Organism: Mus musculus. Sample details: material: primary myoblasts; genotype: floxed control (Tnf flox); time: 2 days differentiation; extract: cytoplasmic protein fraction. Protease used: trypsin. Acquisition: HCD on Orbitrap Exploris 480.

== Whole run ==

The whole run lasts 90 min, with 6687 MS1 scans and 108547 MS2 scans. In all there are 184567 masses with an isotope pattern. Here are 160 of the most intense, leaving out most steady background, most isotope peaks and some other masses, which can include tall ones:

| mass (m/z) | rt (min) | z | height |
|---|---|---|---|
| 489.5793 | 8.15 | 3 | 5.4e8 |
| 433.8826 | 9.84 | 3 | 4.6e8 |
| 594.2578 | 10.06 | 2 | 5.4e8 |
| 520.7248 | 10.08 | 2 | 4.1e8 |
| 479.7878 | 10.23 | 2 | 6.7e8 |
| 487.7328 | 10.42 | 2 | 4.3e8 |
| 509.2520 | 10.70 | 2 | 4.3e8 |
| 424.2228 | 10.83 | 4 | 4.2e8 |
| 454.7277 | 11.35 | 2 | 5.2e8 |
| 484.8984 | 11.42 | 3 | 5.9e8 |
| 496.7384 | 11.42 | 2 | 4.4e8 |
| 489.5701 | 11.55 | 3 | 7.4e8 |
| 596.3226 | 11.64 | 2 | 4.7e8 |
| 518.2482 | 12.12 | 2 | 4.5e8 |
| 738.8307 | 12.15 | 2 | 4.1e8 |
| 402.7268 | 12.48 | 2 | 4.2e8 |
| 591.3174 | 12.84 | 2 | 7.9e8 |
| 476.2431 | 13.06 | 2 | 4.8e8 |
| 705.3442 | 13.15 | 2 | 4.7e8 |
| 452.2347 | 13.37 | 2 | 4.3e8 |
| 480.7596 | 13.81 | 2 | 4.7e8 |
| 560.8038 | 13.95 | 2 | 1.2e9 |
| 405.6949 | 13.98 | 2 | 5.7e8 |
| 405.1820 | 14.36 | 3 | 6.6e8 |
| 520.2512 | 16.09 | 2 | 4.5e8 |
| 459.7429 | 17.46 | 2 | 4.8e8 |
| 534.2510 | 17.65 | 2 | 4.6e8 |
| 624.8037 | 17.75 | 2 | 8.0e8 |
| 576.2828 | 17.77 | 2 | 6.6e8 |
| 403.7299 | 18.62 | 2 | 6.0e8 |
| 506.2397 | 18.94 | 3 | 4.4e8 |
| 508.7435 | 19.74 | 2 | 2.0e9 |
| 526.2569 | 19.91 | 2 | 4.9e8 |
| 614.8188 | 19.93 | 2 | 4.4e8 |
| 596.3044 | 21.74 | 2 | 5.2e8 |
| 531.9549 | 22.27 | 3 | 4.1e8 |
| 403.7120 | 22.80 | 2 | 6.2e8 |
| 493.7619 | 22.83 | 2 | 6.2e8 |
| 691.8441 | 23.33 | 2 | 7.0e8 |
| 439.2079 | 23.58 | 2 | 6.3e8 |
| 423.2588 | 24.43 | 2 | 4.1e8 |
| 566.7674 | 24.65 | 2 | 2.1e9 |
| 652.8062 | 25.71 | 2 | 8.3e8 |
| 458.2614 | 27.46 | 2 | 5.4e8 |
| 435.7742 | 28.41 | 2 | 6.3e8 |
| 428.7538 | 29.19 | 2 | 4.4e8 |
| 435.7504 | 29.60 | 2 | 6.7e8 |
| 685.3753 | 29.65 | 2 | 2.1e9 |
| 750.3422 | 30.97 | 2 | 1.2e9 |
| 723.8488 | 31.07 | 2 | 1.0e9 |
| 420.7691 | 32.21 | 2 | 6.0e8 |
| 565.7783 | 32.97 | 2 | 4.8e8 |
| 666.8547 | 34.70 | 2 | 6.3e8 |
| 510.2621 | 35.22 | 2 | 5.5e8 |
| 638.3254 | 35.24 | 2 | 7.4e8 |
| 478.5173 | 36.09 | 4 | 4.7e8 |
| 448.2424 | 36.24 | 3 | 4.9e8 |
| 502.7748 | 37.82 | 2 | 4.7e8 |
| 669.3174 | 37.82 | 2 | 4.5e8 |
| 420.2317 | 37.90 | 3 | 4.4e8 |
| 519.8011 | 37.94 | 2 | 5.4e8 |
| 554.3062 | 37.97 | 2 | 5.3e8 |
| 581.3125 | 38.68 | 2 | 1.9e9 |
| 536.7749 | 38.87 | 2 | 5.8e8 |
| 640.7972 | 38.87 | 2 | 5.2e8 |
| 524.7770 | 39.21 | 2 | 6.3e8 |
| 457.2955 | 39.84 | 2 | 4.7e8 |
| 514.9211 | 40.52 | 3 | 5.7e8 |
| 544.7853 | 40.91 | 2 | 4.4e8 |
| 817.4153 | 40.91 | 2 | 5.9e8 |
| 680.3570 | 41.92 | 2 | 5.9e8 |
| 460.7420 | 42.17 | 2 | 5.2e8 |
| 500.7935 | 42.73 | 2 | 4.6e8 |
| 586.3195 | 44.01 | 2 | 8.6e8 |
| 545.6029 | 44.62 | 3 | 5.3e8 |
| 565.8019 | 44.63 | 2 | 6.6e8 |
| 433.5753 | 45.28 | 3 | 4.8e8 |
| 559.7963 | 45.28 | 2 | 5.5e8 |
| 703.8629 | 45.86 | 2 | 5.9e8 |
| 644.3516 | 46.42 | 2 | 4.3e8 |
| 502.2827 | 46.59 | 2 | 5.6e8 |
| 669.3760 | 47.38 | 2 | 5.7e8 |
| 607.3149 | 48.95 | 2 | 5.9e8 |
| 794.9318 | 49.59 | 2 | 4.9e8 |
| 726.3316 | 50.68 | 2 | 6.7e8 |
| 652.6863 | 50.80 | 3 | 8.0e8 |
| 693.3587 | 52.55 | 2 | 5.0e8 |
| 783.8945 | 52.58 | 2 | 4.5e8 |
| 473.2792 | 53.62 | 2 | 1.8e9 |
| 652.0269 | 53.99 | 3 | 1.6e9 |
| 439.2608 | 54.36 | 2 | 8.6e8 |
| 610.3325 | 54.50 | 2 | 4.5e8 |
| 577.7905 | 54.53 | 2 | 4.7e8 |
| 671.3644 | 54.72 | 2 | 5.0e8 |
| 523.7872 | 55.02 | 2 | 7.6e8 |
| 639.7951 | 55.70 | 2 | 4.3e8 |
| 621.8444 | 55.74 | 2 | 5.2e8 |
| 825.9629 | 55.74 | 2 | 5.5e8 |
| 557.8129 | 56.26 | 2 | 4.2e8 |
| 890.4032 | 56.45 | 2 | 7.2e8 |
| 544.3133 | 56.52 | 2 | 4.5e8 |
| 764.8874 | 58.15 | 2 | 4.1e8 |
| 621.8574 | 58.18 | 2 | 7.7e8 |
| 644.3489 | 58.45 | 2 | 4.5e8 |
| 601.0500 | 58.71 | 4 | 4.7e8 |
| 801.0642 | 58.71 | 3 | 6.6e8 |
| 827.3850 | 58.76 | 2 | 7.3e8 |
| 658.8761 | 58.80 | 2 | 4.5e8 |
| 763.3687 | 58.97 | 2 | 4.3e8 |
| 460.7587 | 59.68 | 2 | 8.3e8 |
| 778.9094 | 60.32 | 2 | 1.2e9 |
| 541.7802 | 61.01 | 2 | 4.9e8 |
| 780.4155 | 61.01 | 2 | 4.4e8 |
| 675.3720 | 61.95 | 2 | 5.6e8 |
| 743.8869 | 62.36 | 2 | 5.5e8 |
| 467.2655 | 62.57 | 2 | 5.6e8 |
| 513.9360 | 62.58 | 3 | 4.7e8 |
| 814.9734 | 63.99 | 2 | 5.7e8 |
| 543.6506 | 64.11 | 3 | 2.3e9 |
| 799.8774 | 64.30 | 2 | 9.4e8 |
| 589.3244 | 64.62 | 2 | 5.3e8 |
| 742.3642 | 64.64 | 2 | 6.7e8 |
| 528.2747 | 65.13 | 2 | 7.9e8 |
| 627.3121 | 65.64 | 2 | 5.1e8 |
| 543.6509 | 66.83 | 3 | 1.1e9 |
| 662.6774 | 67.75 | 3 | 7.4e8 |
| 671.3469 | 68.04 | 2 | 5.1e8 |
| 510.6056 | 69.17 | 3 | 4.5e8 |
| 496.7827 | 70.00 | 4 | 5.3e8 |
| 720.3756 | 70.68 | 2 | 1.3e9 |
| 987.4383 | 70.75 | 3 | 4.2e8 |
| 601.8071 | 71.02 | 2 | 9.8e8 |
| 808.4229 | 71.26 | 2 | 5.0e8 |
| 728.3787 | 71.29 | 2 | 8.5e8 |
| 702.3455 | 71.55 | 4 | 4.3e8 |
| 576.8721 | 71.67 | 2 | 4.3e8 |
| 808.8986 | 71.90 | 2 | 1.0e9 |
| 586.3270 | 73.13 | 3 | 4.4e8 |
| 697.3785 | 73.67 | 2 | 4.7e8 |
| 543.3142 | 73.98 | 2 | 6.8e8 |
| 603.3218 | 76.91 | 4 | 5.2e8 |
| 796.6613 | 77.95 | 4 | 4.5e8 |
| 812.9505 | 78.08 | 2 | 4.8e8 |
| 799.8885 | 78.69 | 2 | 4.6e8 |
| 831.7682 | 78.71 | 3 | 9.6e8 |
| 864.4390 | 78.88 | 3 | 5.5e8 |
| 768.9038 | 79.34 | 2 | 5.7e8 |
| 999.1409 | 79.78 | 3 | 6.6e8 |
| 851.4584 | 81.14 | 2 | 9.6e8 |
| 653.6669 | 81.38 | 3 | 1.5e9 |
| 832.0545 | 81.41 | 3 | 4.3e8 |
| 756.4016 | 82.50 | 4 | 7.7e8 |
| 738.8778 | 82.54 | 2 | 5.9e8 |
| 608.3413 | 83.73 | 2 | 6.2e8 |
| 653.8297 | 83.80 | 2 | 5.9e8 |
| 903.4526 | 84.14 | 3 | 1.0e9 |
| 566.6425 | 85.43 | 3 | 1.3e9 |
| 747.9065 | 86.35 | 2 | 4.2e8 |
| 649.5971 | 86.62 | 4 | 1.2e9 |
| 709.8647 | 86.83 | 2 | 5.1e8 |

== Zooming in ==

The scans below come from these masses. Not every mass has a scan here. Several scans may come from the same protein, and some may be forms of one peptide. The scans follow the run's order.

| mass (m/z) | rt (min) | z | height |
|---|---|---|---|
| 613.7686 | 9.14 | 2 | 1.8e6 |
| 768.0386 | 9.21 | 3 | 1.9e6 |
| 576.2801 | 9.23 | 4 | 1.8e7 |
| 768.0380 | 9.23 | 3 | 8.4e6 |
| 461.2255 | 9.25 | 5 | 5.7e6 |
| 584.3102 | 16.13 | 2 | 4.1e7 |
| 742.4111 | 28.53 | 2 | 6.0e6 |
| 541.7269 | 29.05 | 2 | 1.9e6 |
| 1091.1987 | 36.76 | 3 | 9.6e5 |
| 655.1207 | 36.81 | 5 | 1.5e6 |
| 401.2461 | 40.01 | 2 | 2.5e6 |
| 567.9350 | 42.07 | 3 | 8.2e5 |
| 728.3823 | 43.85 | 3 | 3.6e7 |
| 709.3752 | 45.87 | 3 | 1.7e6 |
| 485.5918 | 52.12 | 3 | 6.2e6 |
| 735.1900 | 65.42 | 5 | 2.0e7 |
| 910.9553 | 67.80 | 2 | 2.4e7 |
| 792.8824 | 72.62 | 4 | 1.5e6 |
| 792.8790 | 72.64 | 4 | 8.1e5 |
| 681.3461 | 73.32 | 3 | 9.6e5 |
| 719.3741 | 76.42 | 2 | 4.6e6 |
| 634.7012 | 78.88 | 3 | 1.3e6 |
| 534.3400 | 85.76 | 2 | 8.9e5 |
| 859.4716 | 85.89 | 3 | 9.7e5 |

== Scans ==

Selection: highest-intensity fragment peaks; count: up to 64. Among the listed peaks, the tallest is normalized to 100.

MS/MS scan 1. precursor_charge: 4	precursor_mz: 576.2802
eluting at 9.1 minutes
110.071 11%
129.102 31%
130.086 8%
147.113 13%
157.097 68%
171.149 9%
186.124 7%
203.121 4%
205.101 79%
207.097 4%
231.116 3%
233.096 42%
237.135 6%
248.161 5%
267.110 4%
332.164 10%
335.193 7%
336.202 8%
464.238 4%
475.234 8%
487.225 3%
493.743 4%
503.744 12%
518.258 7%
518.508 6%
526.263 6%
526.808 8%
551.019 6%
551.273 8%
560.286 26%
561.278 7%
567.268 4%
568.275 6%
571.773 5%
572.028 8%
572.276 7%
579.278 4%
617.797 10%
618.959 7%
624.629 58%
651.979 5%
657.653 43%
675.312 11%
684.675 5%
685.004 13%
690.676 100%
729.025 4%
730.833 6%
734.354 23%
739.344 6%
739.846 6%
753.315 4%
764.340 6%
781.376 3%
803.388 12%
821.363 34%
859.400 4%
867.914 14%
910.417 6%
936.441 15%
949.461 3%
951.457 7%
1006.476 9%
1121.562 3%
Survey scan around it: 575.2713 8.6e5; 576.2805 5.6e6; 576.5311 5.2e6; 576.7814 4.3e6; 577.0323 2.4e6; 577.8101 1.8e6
Top candidate: TMVVHEKQDDLGKGGNEESTK (0.99)
Protein: Superoxide dismutase [Cu-Zn] (Sod1, P08228)
Fragment assignments:
  690.676 y19^3+
  205.101 a2
  624.629 y17^3+
  657.653 y18^3+
  233.096 b2
  821.363 y8
  129.102 y1-18
  560.286 y11^2+
  734.354 y20^3+
  936.441 y17^2+
  867.914 y16^2+
  147.113 y1
  503.744 y10^2+
  803.388 y15^2+
  675.312 y13^2+
  110.071 imm. H
  332.164 b3
  617.797 y12^2+
  1006.476 y10
  130.086 y1-17
  336.202 internal VVH
  572.028 prec-17^4+
  551.273 y20^4+ 13C
  475.234 y9^2+
  335.193 y3
  518.258 y19^4+
  186.124 internal GK
  572.276 prec-17^4+ 13C
  764.340 y7
  551.019 y20^4+
  739.846 y14^2+ 13C
  739.344 y14^2+
  237.135 internal VH
  518.508 y19^4+ 13C
  730.833 y14-17^2+
  571.773 prec-18^4+
  248.161 y2
  267.110 internal HE
  464.238 y4
  203.121 internal MV-28
  859.400 y16-17^2+
  231.116 internal MV
  949.461 y9

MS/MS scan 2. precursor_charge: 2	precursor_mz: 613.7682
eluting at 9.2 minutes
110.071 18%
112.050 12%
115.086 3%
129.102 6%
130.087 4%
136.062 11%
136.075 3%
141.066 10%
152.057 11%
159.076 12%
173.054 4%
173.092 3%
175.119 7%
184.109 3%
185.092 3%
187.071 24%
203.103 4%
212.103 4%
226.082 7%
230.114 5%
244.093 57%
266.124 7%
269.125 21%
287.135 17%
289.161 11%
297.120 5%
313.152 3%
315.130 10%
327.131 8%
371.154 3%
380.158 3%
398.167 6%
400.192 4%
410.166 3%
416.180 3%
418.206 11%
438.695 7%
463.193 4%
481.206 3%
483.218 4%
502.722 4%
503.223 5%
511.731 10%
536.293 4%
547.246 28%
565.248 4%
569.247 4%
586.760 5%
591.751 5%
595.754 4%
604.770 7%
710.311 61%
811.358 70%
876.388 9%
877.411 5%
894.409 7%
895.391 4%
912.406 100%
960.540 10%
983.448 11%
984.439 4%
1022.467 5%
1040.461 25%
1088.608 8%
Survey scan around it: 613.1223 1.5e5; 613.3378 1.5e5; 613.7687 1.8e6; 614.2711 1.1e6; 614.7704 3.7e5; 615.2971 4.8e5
Top candidate: ADGATTYEENR (0.99)
Protein: Sphingosine kinase 2 (Sphk2, Q9JIA7)
Fragment assignments:
  912.406 y7
  811.358 y6
  710.311 y5
  244.093 b3
  547.246 y4
  1040.461 y9
  187.071 b2
  287.135 a4
  159.076 a2
  983.448 y8
  289.161 y2
  418.206 y3
  511.731 y9-18^2+
  315.130 b4
  226.082 b3-18
  175.119 y1
  398.167 b5-18
  297.120 b4-18
  230.114 internal GAT
  203.103 internal TT
  212.103 internal GAT-18
  173.054 internal DG
  569.247 y10-18^2+
  483.218 y8-18^2+
  400.192 y3-18
  136.075 imm. Y
  173.092 internal AT
  185.092 internal TT-18
  416.180 b5

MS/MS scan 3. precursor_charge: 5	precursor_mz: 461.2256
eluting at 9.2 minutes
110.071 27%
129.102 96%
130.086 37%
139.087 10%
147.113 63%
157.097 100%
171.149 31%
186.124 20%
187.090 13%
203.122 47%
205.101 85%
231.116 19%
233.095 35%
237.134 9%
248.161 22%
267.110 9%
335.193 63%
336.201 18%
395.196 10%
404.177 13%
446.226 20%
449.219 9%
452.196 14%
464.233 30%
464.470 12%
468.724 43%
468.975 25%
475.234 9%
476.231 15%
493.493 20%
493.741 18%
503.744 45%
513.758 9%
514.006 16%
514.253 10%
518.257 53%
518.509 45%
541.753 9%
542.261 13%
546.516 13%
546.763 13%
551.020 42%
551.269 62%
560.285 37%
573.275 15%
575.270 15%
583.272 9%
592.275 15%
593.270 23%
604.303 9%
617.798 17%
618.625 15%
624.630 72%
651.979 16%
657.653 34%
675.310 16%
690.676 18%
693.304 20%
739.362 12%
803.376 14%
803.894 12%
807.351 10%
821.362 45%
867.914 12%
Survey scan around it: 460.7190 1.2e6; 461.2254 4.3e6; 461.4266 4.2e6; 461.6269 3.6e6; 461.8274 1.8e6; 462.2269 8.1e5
The same neutral mass as scan 1, at another charge and at about the same time. Shared peaks include that scan's y10^2+, y11^2+, y12^2+, y13^2+, y16^2+, y17^3+, y18^3+ and y19^3+.
Top candidate: TMVVHEKQDDLGKGGNEESTK (0.99)
Protein: Superoxide dismutase [Cu-Zn] (Sod1, P08228)
Fragment assignments:
  129.102 y1-18
  205.101 a2
  624.630 y17^3+
  147.113 y1
  335.193 y3
  203.122 internal MV-28
  503.744 y10^2+
  821.362 y8
  560.285 y11^2+
  130.086 y1-17
  233.095 b2
  657.653 y18^3+
  464.233 y4
  110.071 imm. H
  248.161 y2
  446.226 y4-18
  186.124 internal GK
  231.116 internal MV
  690.676 y19^3+
  336.201 internal VVH
  617.798 y12^2+
  675.310 y13^2+
  592.275 b10^2+
  575.270 y5-18
  867.914 y16^2+
  475.234 y9^2+
  583.272 b10-18^2+
  267.110 internal HE
  237.134 internal VH

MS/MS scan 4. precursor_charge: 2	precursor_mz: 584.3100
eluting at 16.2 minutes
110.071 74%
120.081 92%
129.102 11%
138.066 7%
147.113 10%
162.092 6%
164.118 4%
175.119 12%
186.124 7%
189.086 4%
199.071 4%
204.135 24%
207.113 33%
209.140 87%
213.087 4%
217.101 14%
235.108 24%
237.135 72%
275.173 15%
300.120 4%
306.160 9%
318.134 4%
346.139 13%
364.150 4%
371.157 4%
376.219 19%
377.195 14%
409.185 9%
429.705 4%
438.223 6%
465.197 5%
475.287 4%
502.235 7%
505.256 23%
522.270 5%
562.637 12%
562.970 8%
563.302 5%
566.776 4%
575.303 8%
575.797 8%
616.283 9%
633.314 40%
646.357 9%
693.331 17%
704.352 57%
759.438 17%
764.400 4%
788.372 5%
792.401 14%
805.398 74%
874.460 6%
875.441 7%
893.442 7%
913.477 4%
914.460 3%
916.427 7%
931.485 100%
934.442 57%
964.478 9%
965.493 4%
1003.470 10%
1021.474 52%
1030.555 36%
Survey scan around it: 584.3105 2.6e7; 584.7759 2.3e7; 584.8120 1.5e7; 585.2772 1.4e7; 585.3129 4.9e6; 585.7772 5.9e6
Top candidate: HVGDLGNVTAGK (0.99)
Protein: Superoxide dismutase [Cu-Zn] (Sod1, P08228)
Fragment assignments:
  931.485 y10
  209.140 a2
  110.071 imm. H
  237.135 b2
  1030.555 y11
  204.135 y2
  376.219 y4
  693.331 b7
  759.438 y8
  275.173 y3
  792.401 b8
  129.102 y1-18
  147.113 y1
  409.185 b4
  964.478 b10
  646.357 y7
  575.303 prec-18^2+
  575.797 prec-17^2+
  875.441 b9-18
  893.442 b9
  186.124 y2-18
  438.223 b9-18^2+
  874.460 y9
  522.270 b5
  475.287 y5
  913.477 y10-18
  914.460 y10-17
Probable co-eluting peptide: FSETAQQAMR, 2+, precursor 584.77. Ions: y1 175.119, b2 235.108, y2 306.160, b3 364.150, y3 377.195, b4 465.197, y4 505.256, y5 633.314, y6 704.352, y7 805.398, y8 934.442, y9 1021.474

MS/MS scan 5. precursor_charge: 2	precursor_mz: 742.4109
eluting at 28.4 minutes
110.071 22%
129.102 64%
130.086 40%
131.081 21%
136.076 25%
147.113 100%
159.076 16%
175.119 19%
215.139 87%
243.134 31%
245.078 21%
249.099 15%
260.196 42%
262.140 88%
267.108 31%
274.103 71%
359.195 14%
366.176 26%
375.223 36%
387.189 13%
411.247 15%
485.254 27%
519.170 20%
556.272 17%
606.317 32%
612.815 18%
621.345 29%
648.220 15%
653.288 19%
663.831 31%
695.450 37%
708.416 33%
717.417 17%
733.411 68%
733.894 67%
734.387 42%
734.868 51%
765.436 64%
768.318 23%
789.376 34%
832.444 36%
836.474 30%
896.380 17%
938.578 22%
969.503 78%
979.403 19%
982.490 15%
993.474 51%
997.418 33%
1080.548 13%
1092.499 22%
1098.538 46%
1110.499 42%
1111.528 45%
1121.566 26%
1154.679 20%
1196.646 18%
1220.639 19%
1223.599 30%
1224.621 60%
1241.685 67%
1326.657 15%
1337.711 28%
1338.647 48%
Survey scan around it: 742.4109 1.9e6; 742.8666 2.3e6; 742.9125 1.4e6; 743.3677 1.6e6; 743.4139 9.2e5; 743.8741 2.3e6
Top candidate: EISSESRPPQILK (0.99)
Protein: Protein O-mannosyl-transferase TMTC3 (Tmtc3, Q8BRH0)
Fragment assignments:
  147.113 y1
  215.139 a2
  733.411 prec-18^2+
  733.894 prec-17^2+
  1241.685 y11
  129.102 y1-18
  1224.621 b11
  1111.528 b10
  260.196 y2
  130.086 y1-17
  695.450 y6
  789.376 b7
  243.134 b2
  621.345 y11^2+
  1337.711 b12
  938.578 y8
  612.815 b11^2+
  556.272 b10^2+

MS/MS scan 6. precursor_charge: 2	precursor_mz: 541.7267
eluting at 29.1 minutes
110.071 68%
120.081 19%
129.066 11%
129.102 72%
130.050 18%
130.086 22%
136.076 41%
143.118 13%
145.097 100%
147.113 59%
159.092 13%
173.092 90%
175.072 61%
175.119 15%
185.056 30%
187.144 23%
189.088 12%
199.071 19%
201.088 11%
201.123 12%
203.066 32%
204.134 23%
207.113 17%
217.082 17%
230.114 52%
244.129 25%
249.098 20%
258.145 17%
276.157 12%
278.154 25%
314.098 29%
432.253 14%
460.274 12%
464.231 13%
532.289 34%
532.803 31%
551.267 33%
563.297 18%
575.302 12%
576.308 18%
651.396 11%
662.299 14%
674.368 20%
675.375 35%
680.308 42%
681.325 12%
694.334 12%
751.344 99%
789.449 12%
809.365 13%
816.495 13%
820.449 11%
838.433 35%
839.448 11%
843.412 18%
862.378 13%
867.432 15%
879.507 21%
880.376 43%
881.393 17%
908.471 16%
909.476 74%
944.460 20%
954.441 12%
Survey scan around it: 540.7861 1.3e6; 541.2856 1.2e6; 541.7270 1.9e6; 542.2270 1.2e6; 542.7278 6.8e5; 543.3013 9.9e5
Top candidate: DSEAESWMK (0.99)
Protein: Protein O-mannosyl-transferase TMTC3 (Tmtc3, Q8BRH0)
Fragment assignments:
  751.344 y6
  129.102 y1-18
  175.072 a2
  147.113 y1
  680.308 y5
  551.267 y4
  203.066 b2
  185.056 b2-18
  314.098 b3-18
  278.154 y2
  130.086 y1-17
  662.299 y5-18
  464.231 y3
  159.092 imm. W
  862.378 y7-18

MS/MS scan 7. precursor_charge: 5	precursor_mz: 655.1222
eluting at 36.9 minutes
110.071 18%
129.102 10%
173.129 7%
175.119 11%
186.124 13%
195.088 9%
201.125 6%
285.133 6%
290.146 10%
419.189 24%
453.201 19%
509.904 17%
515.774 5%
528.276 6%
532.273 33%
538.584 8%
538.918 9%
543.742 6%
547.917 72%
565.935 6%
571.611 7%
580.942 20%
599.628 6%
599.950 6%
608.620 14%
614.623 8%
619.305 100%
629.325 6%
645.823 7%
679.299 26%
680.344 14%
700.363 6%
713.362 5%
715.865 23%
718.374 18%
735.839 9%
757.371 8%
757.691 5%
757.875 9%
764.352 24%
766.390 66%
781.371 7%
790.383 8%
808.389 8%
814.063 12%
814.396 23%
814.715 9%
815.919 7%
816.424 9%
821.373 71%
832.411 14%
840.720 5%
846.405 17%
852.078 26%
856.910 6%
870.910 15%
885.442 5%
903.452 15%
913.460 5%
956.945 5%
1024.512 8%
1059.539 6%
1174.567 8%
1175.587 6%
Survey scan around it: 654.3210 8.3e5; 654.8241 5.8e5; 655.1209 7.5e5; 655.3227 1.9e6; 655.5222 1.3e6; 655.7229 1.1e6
Top candidate: HGGPADEERHVGDLGNVTAGKDGVANVSIEDR (0.99)
Protein: Superoxide dismutase [Cu-Zn] (Sod1, P08228)
Fragment assignments:
  619.305 y5
  547.917 b16^3+
  821.373 b16^2+
  766.390 y15^2+
  532.273 y4
  852.078 b26^3+
  679.299 b13^2+
  764.352 b15^2+
  419.189 y3
  715.865 y14^2+
  814.396 b25^3+ 13C
  580.942 b17^3+
  453.201 b13^3+
  110.071 imm. H
  718.374 y6
  509.904 b15^3+
  903.452 y8
  870.910 b17^2+
  680.344 y13^2+
  832.411 y7
  186.124 internal GK
  814.063 b25^3+
  175.119 y1
  290.146 y2
  757.875 y15-17^2+
  195.088 b2
  735.839 b14^2+
  816.424 y16^2+ 13C
  790.383 b24^3+
  1174.567 y11
  614.623 b18^3+
  173.129 internal VT-28
  815.919 y16^2+
  1059.539 y10
  543.742 b10^2+
  700.363 y6-18
  201.125 internal VT
  956.945 b19^2+
  885.442 y8-18

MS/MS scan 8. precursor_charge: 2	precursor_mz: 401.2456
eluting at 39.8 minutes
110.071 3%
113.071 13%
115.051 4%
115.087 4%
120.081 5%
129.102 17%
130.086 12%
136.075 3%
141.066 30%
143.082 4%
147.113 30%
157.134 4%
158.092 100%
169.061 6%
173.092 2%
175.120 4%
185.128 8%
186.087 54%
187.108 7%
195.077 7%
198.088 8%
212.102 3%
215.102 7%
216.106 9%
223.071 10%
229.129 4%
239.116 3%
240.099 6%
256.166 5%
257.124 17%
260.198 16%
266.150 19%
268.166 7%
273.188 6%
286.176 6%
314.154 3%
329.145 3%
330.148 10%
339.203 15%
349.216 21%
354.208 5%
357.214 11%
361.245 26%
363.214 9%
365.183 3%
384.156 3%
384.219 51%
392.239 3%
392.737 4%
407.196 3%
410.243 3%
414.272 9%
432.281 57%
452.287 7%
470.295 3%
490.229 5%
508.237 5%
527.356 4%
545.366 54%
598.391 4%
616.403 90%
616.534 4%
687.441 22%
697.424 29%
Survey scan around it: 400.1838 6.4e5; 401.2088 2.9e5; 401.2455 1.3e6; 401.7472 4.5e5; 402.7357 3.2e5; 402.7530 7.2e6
Top candidate: NALKLDK (0.70)
Protein: N-alpha-acetyltransferase 16, NatA auxiliary subunit (Naa16, Q9DBB4), if the peptide is right
Fragment assignments:
  158.092 a2
  616.403 y5
  186.087 b2
  147.113 y1
  687.441 y6
  129.102 y1-18
  130.086 y1-17
  357.214 y3-18
  169.061 b2-17
  598.391 y5-18
  392.737 prec-17^2+
  410.243 b4-17
  392.239 prec-18^2+
  470.295 internal LKLD

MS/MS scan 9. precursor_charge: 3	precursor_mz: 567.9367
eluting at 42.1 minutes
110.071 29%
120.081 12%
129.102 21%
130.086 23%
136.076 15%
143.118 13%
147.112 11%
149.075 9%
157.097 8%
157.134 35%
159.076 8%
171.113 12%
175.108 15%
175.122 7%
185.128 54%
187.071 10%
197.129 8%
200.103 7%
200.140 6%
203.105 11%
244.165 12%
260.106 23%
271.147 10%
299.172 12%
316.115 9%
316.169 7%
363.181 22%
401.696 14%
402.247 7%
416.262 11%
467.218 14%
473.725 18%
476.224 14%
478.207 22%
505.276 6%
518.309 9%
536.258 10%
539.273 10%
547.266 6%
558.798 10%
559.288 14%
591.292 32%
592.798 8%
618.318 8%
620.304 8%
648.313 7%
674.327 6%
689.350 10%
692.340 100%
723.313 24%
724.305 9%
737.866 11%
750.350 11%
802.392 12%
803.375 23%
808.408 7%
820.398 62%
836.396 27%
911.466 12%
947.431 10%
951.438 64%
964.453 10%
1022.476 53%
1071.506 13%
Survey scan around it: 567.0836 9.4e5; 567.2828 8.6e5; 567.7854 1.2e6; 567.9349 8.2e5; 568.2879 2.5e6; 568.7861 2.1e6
Top candidate: TTGEELC[Carbamidomethyl]N[Deamidated]GHGLWVK (0.70)
Protein: E3 ubiquitin-protein ligase HECTD3 (Hectd3, Q3U487), if the peptide is right
Fragment assignments:
  110.071 imm. H
  130.086 y1-17
  129.102 y1-18
  175.108 a2
  1071.506 y9
  911.466 y8
  750.350 y13^2+
  203.105 b2
  147.112 y1
  536.258 y9^2+
  592.798 y10^2+
  648.313 y11-18^2+

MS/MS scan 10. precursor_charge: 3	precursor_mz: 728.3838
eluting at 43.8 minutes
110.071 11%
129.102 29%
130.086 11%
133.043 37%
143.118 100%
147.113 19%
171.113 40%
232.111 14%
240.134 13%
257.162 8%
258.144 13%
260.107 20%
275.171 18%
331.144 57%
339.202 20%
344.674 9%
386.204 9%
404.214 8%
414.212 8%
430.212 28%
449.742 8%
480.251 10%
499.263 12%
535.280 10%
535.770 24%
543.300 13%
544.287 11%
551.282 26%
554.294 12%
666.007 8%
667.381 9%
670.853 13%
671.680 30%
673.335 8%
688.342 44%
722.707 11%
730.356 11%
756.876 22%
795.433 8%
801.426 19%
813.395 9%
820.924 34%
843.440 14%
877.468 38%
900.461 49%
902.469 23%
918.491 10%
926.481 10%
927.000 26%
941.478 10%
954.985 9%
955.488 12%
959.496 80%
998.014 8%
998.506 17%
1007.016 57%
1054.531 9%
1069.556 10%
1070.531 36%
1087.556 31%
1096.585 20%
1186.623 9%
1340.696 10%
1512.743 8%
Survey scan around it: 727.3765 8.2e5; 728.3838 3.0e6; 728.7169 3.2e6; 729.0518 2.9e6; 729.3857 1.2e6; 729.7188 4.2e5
Top candidate: AVC[Carbamidomethyl]VLKGDGPVQGTIHFEQK (0.99)
Protein: Superoxide dismutase [Cu-Zn] (Sod1, P08228)
Fragment assignments:
  143.118 a2
  959.496 y8
  1007.016 y18^2+
  331.144 b3
  900.461 b9
  688.342 y5
  171.113 b2
  877.468 y16^2+
  133.043 imm. C(cam)
  1070.531 y9-17
  820.924 y15^2+
  1087.556 y9
  671.680 y18^3+
  129.102 y1-18
  430.212 b4
  927.000 y17^2+
  551.282 y4
  535.770 y9-17^2+
  902.469 y7
  756.876 y14^2+
  1096.585 b11
  260.107 internal VC[Carbamidomethyl]
  801.426 y6
  147.113 y1
  275.171 y2
  998.506 y18-17^2+
  232.111 internal VC[Carbamidomethyl]-28
  843.440 b8
  670.853 y12^2+
  258.144 y2-17
  543.300 b5
  955.488 b18^2+ 13C
  499.263 b10^2+
  722.707 prec-17^3+
  110.071 imm. H
  130.086 y1-17
  535.280 y9-18^2+
  480.251 y8^2+
  941.478 y8-18
  1340.696 y12
  918.491 y17-17^2+
  1186.623 y10
  954.985 b18^2+
  386.204 y3-18
  344.674 y5^2+
  1512.743 y14
  257.162 y2-18
  404.214 y3
  998.014 y18-18^2+

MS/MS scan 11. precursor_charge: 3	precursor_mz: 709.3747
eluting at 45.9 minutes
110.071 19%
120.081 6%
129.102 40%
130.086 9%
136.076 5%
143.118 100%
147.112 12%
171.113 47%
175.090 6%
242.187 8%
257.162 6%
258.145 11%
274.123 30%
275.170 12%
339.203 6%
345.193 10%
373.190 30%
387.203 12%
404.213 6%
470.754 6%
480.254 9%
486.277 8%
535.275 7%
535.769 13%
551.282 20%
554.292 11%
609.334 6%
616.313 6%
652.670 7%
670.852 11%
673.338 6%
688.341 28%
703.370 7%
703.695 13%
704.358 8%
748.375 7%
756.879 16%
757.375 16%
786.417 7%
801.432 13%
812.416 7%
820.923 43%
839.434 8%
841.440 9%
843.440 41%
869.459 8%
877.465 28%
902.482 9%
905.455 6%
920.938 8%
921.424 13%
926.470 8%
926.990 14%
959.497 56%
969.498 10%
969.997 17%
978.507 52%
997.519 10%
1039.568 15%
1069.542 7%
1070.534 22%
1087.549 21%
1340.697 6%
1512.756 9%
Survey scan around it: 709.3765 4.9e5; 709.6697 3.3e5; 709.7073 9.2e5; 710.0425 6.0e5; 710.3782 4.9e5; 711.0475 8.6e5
Compared with scan 10, the neutral mass is about 57.03 Da lighter. The peaks in common include scan 10's y9, y12, y12^2+, y14, y14^2+, y15^2+, y16^2+ and y17^2+. Shifted by that mass: scan 10's b3 to 274.123, b4 to 373.190, b5 to 486.277, b8 to 786.417, b9 to 843.440.
Top candidate: AVCVLKGDGPVQGTIHFEQK (0.99)
Protein: Superoxide dismutase [Cu-Zn] (Sod1, P08228)
Fragment assignments:
  143.118 a2
  959.497 y8
  978.507 y18^2+
  171.113 b2
  820.923 y15^2+
  843.440 b9
  129.102 y1-18
  274.123 b3
  373.190 b4
  877.465 y16^2+
  688.341 y5
  1070.534 y9-17
  1087.549 y9
  551.282 y4
  110.071 imm. H
  969.997 y18-17^2+
  757.375 y14^2+ 13C
  756.879 y14^2+
  1039.568 b11
  926.990 y17^2+
  801.432 y6
  535.769 y9-17^2+
  703.695 prec-17^3+
  275.170 y2
  147.112 y1
  670.852 y12^2+
  258.145 y2-17
  969.498 y18-18^2+
  345.193 a4
  480.254 y8^2+
  130.086 y1-17
  1512.756 y14
  902.482 y7
  242.187 internal LK
  486.277 b5
  926.470 b18^2+
  786.417 b8
  748.375 y14-17^2+
  703.370 prec-18^3+
  535.275 y9-18^2+
  652.670 y18^3+
  812.416 y15-17^2+
  1069.542 y9-18
  404.213 y3
  120.081 imm. F
  257.162 y2-18
  470.754 b10^2+
  1340.697 y12

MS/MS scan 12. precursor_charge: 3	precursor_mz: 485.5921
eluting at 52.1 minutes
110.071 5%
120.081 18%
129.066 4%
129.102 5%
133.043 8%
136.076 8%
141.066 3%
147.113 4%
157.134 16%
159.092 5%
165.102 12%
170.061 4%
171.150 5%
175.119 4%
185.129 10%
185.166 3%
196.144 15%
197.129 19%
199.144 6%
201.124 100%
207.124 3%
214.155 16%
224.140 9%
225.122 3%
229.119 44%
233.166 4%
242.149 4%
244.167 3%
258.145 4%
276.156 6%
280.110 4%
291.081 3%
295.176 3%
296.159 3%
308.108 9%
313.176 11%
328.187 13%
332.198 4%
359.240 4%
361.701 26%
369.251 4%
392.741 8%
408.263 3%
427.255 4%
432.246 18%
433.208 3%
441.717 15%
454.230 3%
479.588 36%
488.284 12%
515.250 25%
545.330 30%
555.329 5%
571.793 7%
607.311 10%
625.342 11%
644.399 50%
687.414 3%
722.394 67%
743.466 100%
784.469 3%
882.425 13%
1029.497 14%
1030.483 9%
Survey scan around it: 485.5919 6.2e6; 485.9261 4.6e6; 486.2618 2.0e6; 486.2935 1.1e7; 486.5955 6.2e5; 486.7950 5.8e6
Top candidate: QLAIFC[Carbamidomethyl]PHEALR (0.99)
Protein: Exopolyphosphatase PRUNE1 (Prune1, Q8BIW1)
Fragment assignments:
  722.394 y6
  479.588 prec-18^3+
  361.701 y6^2+
  515.250 y8^2+
  120.081 imm. F
  214.155 a2
  441.717 y7^2+
  1029.497 y8
  882.425 y7
  488.284 y4
  313.176 y5^2+
  625.342 y5
  607.311 y10^2+
  224.140 b2-18
  133.043 imm. C(cam)
  571.793 y9^2+
  555.329 b5-18
  110.071 imm. H
  242.149 b2
  175.119 y1
  359.240 y3
  332.198 internal AIF
  296.159 b3-17
  408.263 b4-18
  295.176 b3-18
  433.208 y7-17^2+
  225.122 b2-17
Probable co-eluting peptide: DIVVLGVEK, 2+, precursor 486.29. Ions: y1 147.113, b2 229.119, y2 276.156, b3 328.187, b4 427.255, y4 432.246, y5 545.330, y6 644.399, y7 743.466

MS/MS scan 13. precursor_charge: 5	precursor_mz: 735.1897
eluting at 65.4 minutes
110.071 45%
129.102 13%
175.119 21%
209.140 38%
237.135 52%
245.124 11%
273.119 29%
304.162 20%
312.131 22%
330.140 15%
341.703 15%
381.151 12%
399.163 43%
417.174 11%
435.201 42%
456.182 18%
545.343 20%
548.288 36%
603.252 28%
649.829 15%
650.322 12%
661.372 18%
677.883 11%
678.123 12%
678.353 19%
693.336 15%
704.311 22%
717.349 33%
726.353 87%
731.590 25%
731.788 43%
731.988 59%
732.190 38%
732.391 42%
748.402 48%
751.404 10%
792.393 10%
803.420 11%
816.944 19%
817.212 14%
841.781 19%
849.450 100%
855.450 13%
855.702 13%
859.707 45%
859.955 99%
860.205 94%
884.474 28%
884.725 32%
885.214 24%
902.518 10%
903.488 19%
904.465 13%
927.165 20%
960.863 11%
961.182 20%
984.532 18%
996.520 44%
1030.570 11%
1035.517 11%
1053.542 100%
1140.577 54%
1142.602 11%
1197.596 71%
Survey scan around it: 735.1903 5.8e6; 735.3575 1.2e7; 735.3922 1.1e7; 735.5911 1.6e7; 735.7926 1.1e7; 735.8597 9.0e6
Relative to scan 4, the neutral mass is about 2504.31 Da heavier. The peaks in common include scan 4's b2, b7 and b8.
Top candidate: HVGDLGNVTAGKDGVANVSIEDRVISLSGEHSIIGR (0.90)
Protein: Superoxide dismutase [Cu-Zn] (Sod1, P08228)
Fragment assignments:
  731.988 prec-17^5+ 13C
  237.135 b2
  110.071 imm. H
  731.788 prec-17^5+
  732.391 prec-17^5+ 13C3
  732.190 prec-17^5+ 13C2
  209.140 a2
  884.474 y16^2+
  731.590 prec-18^5+
  175.119 y1
  927.165 y27^3+
  545.343 y5
  903.488 y26^3+
  841.781 y24^3+
  984.532 y18^2+
  341.703 y6^2+
  693.336 b7
  960.863 y28^3+
  792.393 b8
  751.404 y21^3+

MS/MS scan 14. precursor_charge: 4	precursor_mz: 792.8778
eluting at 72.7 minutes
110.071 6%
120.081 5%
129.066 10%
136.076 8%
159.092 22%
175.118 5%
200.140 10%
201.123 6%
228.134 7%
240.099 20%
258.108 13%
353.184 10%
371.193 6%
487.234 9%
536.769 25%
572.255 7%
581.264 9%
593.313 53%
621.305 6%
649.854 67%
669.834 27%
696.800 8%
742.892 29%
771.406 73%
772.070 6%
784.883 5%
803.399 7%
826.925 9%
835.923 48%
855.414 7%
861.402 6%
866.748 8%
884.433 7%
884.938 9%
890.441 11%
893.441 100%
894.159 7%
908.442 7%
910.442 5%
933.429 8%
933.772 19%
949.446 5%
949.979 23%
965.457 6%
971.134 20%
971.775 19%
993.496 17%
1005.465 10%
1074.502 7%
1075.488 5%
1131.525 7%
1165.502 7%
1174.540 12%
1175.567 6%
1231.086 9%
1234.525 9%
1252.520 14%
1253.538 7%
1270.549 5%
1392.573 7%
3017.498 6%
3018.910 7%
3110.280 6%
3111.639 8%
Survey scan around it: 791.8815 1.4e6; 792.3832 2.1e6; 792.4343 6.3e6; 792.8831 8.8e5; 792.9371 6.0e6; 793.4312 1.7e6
Top candidate: EQLAEHLSDC[Carbamidomethyl]SLDEGWLLVC[Carbamidomethyl]RPAEGGAR (0.99)
Protein: E3 ubiquitin-protein ligase HECTD3 (Hectd3, Q3U487)
Fragment assignments:
  893.441 y16^2+
  771.406 y14^2+
  649.854 y12^2+
  593.313 y11^2+
  835.923 y15^2+
  742.892 y13^2+
  536.769 y10^2+
  949.979 y17^2+
  159.092 imm. W
  240.099 b2-18
  971.134 y26^3+
  993.496 y18^2+
  1252.520 b11-18
  258.108 b2
  1174.540 y21^2+
  890.441 b8-18
  1005.465 b9-18
  129.066 internal GA
  353.184 b3-18
  487.234 y9^2+
  826.925 y15-18^2+
  1231.086 y22^2+
  884.938 y16-17^2+
  866.748 y23^3+
  933.429 y25^3+
  1165.502 b10-18
  803.399 b7-18
  908.442 b8
  884.433 y16-18^2+
  201.123 internal LS
  110.071 imm. H
  371.193 b3
  175.118 y1
  1270.549 b11

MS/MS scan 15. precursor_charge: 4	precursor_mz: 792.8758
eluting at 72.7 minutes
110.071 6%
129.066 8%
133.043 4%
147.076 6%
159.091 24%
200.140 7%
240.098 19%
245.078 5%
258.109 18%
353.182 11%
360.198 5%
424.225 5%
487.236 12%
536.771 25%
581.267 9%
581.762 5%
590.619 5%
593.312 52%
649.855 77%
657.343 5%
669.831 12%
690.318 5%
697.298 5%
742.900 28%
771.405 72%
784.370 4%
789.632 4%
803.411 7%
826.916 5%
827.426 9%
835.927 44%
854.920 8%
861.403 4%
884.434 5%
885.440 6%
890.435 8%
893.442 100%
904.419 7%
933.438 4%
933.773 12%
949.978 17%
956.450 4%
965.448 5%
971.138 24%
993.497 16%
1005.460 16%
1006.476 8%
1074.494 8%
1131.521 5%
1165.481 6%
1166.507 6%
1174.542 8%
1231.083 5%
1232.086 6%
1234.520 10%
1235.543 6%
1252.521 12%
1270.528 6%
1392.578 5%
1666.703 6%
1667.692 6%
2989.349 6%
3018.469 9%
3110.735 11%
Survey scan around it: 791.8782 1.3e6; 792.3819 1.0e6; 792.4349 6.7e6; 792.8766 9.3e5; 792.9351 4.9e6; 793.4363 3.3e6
Same precursor as scan 14 and at about the same time. Recurring here: scan 14's y15^2+, y16^2+, y17^2+, y18^2+, y21^2+, y22^2+, y25^3+ and y26^3+.
Top candidate: EQLAEHLSDC[Carbamidomethyl]SLDEGWLLVC[Carbamidomethyl]RPAEGGAR (0.99)
Protein: E3 ubiquitin-protein ligase HECTD3 (Hectd3, Q3U487)
Fragment assignments:
  893.442 y16^2+
  649.855 y12^2+
  771.405 y14^2+
  593.312 y11^2+
  835.927 y15^2+
  742.900 y13^2+
  536.771 y10^2+
  971.138 y26^3+
  159.091 imm. W
  240.098 b2-18
  258.109 b2
  949.978 y17^2+
  993.497 y18^2+
  1005.460 b9-18
  1252.521 b11-18
  933.773 y25^3+ 13C
  487.236 y9^2+
  353.182 b3-18
  129.066 internal GA
  1174.542 y21^2+
  890.435 b8-18
  803.411 b7-18
  1270.528 b11
  1667.692 b15-17
  110.071 imm. H
  1666.703 b15-18
  245.078 internal DE
  690.318 b6-18
  1231.083 y22^2+
  884.434 y16-18^2+
  360.198 y4
  826.916 y15-18^2+
  133.043 imm. C(cam)
  933.438 y25^3+

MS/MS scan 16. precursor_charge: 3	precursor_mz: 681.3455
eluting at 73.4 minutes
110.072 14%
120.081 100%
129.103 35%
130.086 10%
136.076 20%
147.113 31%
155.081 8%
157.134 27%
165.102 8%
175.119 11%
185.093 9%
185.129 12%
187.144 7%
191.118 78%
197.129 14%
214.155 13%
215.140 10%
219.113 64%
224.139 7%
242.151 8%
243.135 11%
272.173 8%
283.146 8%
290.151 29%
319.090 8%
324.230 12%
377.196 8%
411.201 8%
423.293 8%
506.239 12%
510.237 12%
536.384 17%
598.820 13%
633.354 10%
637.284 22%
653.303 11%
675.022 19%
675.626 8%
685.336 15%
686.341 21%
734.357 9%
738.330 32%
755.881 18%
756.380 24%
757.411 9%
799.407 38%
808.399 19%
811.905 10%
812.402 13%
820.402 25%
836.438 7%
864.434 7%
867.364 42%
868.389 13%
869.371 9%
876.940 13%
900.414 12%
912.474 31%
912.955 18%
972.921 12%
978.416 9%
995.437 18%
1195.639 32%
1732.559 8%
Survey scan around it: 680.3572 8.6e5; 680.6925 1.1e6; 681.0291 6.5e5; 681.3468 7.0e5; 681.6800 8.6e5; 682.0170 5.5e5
Top candidate: AFAIESNNPWLHEC[Carbamidomethyl]LIK (0.99)
Protein: N-alpha-acetyltransferase 16, NatA auxiliary subunit (Naa16, Q9DBB4)
Fragment assignments:
  120.081 imm. F
  191.118 a2
  219.113 b2
  799.407 y6
  129.103 y1-18
  1195.639 y9
  147.113 y1
  912.474 y15^2+
  290.151 b3
  157.134 internal AI-28
  820.402 y13^2+
  756.380 y12^2+ 13C
  755.881 y12^2+
  110.072 imm. H
  876.940 y14^2+
  185.129 internal AI
  243.135 internal IE
  215.140 internal IE-28
  130.086 y1-17
  187.144 y3^2+

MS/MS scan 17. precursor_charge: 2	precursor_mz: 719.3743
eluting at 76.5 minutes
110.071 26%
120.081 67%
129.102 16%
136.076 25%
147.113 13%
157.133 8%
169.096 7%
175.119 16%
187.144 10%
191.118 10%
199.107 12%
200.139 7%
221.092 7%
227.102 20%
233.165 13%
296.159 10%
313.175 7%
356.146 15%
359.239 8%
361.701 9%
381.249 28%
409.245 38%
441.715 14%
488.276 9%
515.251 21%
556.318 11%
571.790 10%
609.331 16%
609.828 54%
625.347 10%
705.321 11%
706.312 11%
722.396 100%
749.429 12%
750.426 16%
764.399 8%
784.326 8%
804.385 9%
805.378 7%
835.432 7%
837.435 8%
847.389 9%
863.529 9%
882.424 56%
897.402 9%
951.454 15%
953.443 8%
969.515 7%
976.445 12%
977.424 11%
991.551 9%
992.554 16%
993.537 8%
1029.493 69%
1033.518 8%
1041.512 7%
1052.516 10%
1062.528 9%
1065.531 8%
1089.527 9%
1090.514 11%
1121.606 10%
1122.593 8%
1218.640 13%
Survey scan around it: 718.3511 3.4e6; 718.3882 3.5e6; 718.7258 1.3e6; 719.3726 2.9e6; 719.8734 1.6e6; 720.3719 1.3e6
Compared with scan 12, this peptide measures about 17.02 Da lighter. The peaks in common include that scan's y5, y6, y6^2+, y7, y7^2+, y8, y8^2+ and y9^2+.
Top candidate: [Gln->pyro-Glu]-QLAIFC[Carbamidomethyl]PHEALR (0.90)
Protein: Exopolyphosphatase PRUNE1 (Prune1, Q8BIW1)
Fragment assignments:
  722.396 y6
  1029.493 y8
  120.081 imm. F
  882.424 y7
  409.245 b4
  381.249 a4
  110.071 imm. H
  515.251 y8^2+
  175.119 y1
  441.715 y7^2+
  556.318 b5
  296.159 b3
  625.347 y5
  571.790 y9^2+
  488.276 y4
  361.701 y6^2+
  359.239 y3

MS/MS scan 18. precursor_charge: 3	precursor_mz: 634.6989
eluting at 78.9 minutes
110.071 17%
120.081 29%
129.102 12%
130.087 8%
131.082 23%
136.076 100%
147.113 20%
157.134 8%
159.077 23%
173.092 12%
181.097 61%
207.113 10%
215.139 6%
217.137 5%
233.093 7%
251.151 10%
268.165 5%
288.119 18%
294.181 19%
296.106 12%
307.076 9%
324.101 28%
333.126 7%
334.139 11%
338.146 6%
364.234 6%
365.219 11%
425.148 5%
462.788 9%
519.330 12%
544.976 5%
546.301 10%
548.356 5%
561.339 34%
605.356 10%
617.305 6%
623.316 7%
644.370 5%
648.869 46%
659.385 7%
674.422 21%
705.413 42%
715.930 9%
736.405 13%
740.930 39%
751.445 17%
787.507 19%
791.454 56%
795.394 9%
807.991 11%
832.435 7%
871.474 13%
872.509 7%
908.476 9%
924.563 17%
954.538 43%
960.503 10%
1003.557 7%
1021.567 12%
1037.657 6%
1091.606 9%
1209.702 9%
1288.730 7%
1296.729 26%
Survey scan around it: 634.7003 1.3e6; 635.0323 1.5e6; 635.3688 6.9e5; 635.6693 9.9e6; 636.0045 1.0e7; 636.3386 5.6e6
Top candidate: SAELALLLHPVNPTSALR (0.90)
Protein: Bridge-like lipid transfer protein family member 3B (Bltp3b, A2RSJ4)
Fragment assignments:
  954.538 y9
  159.077 b2
  131.082 a2
  288.119 b3
  751.445 y14^2+
  110.071 imm. H
  807.991 y15^2+
  546.301 y10^2+
  715.930 y13^2+
  1091.606 y10
  872.509 y16^2+
  659.385 y12^2+
  644.370 y6
Probable co-eluting peptide: YC[Carbamidomethyl]TAISGDLHILPVAFK, 3+, precursor 635.67. Ions: y1 147.113, y2 294.181, b2 324.101, y3 365.219, b3 425.148, y5 561.339, y6 674.422, y7 787.507, y8 924.563, y9 1037.657, y11 1209.702, y12 1296.729

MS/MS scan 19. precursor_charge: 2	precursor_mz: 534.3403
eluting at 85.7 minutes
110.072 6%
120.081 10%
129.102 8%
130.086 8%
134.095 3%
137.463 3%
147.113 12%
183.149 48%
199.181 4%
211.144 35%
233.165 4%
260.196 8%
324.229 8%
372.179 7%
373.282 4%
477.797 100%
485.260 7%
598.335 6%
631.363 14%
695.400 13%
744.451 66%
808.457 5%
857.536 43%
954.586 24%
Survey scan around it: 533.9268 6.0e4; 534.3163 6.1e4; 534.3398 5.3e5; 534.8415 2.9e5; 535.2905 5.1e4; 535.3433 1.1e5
Top candidate: LPILEELLK (0.99)
Protein: Protein O-mannosyl-transferase TMTC3 (Tmtc3, Q8BRH0)
Fragment assignments:
  477.797 y8^2+
  744.451 y6
  183.149 a2
  857.536 y7
  211.144 b2
  954.586 y8
  631.363 y5
  695.400 b6
  147.113 y1
  129.102 y1-18
  130.086 y1-17
  324.229 b3
  260.196 y2
  372.179 internal LEE
  485.260 internal ILEE
  373.282 y3

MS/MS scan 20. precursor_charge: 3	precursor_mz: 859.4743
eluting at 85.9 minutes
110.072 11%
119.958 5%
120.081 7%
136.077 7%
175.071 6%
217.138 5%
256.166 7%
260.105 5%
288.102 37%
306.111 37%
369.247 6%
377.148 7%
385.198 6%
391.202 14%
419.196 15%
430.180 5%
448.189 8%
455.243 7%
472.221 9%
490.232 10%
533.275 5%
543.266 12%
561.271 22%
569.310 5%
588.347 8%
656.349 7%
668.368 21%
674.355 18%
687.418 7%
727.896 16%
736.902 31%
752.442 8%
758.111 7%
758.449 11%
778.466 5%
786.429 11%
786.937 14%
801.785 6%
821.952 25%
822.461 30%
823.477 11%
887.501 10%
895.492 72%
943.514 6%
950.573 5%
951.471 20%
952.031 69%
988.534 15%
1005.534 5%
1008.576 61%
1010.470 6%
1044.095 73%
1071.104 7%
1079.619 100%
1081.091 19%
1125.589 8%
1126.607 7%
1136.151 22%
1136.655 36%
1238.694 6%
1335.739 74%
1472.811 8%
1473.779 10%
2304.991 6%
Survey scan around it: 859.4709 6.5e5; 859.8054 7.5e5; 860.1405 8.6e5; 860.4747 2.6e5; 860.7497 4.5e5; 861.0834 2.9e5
Top candidate: SSMIAALLFAVHPIHTEAVTGVVGR (0.99)
Protein: Protein O-mannosyl-transferase TMTC3 (Tmtc3, Q8BRH0)
Fragment assignments:
  1079.619 y21^2+
  1335.739 y13
  1044.095 y20^2+
  895.492 y17^2+
  952.031 y18^2+
  1008.576 y19^2+
  288.102 b3-18
  306.111 b3
  1136.655 y22^2+ 13C
  736.902 y14^2+
  821.952 y16^2+
  561.271 b6
  1136.151 y22^2+
  668.368 y13^2+
  674.355 b7
  727.896 y14-18^2+
  419.196 b4
  988.534 y10
  391.202 a4
  786.937 y15^2+ 13C
  543.266 b6-18
  758.449 y8
  110.072 imm. H
  786.429 y15^2+
  490.232 b5
  887.501 y9
  472.221 b5-18
  1472.811 y14
  588.347 y6
  1125.589 y11
  120.081 imm. F
  455.243 internal FAVH
  656.349 b7-18
  687.418 y7
  1071.104 y21-17^2+
  256.166 internal IAA
  1238.694 y12
  175.071 b2
  943.514 y18-17^2+
  369.247 internal IAAL
  1005.534 b10
  533.275 a6

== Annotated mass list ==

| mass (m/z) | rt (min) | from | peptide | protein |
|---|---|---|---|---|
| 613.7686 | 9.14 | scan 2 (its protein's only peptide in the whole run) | ADGATTYEENR | Sphk2 (rests on one peptide) |
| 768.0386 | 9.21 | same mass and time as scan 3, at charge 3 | TMVVHEKQDDLGKGGNEESTK | Sod1 |
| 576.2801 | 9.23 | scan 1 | TMVVHEKQDDLGKGGNEESTK | Sod1 |
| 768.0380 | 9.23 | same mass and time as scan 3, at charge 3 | TMVVHEKQDDLGKGGNEESTK | Sod1 |
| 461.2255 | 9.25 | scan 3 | TMVVHEKQDDLGKGGNEESTK | Sod1 |
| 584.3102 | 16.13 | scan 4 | HVGDLGNVTAGK | Sod1 |
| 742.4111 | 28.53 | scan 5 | EISSESRPPQILK | Tmtc3 |
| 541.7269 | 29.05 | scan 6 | DSEAESWMK | Tmtc3 |
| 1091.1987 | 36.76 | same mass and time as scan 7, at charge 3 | HGGPADEERHVGDLGNVTAGKDGVANVSIEDR | Sod1 |
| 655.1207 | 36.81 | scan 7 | HGGPADEERHVGDLGNVTAGKDGVANVSIEDR | Sod1 |
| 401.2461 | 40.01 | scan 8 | NALKLDK (uncertain) | Naa16, if the peptide is right |
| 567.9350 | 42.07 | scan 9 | TTGEELC[Carbamidomethyl]N[Deamidated]GHGLWVK (uncertain) | Hectd3, if the peptide is right |
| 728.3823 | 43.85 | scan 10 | AVC[Carbamidomethyl]VLKGDGPVQGTIHFEQK | Sod1 |
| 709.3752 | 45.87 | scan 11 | AVCVLKGDGPVQGTIHFEQK | Sod1 |
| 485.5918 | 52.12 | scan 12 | QLAIFC[Carbamidomethyl]PHEALR | Prune1 |
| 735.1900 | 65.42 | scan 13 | HVGDLGNVTAGKDGVANVSIEDRVISLSGEHSIIGR | Sod1 |
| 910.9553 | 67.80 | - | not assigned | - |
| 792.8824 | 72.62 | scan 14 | EQLAEHLSDC[Carbamidomethyl]SLDEGWLLVC[Carbamidomethyl]RPAEGGAR | Hectd3 |
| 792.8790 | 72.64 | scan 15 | EQLAEHLSDC[Carbamidomethyl]SLDEGWLLVC[Carbamidomethyl]RPAEGGAR | Hectd3 |
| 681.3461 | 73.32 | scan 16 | AFAIESNNPWLHEC[Carbamidomethyl]LIK | Naa16 |
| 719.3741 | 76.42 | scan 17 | [Gln->pyro-Glu]-QLAIFC[Carbamidomethyl]PHEALR | Prune1 |
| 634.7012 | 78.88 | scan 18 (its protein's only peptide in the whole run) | SAELALLLHPVNPTSALR | Bltp3b (rests on one peptide) |
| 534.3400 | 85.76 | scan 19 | LPILEELLK | Tmtc3 |
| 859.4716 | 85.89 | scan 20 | SSMIAALLFAVHPIHTEAVTGVVGR | Tmtc3 |

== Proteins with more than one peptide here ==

- Scans 1, 3, 4, 7, 10, 11 and 13: 5 peptides of Superoxide dismutase [Cu-Zn] (Sod1, P08228). These scans cover residues 5-24 and 72-137 of its 154 residues.
- Scans 5, 6, 19 and 20: 4 peptides of Protein O-mannosyl-transferase TMTC3 (Tmtc3, Q8BRH0). These scans cover residues 124-148, 689-697, 727-735 and 855-867 of its 920 residues.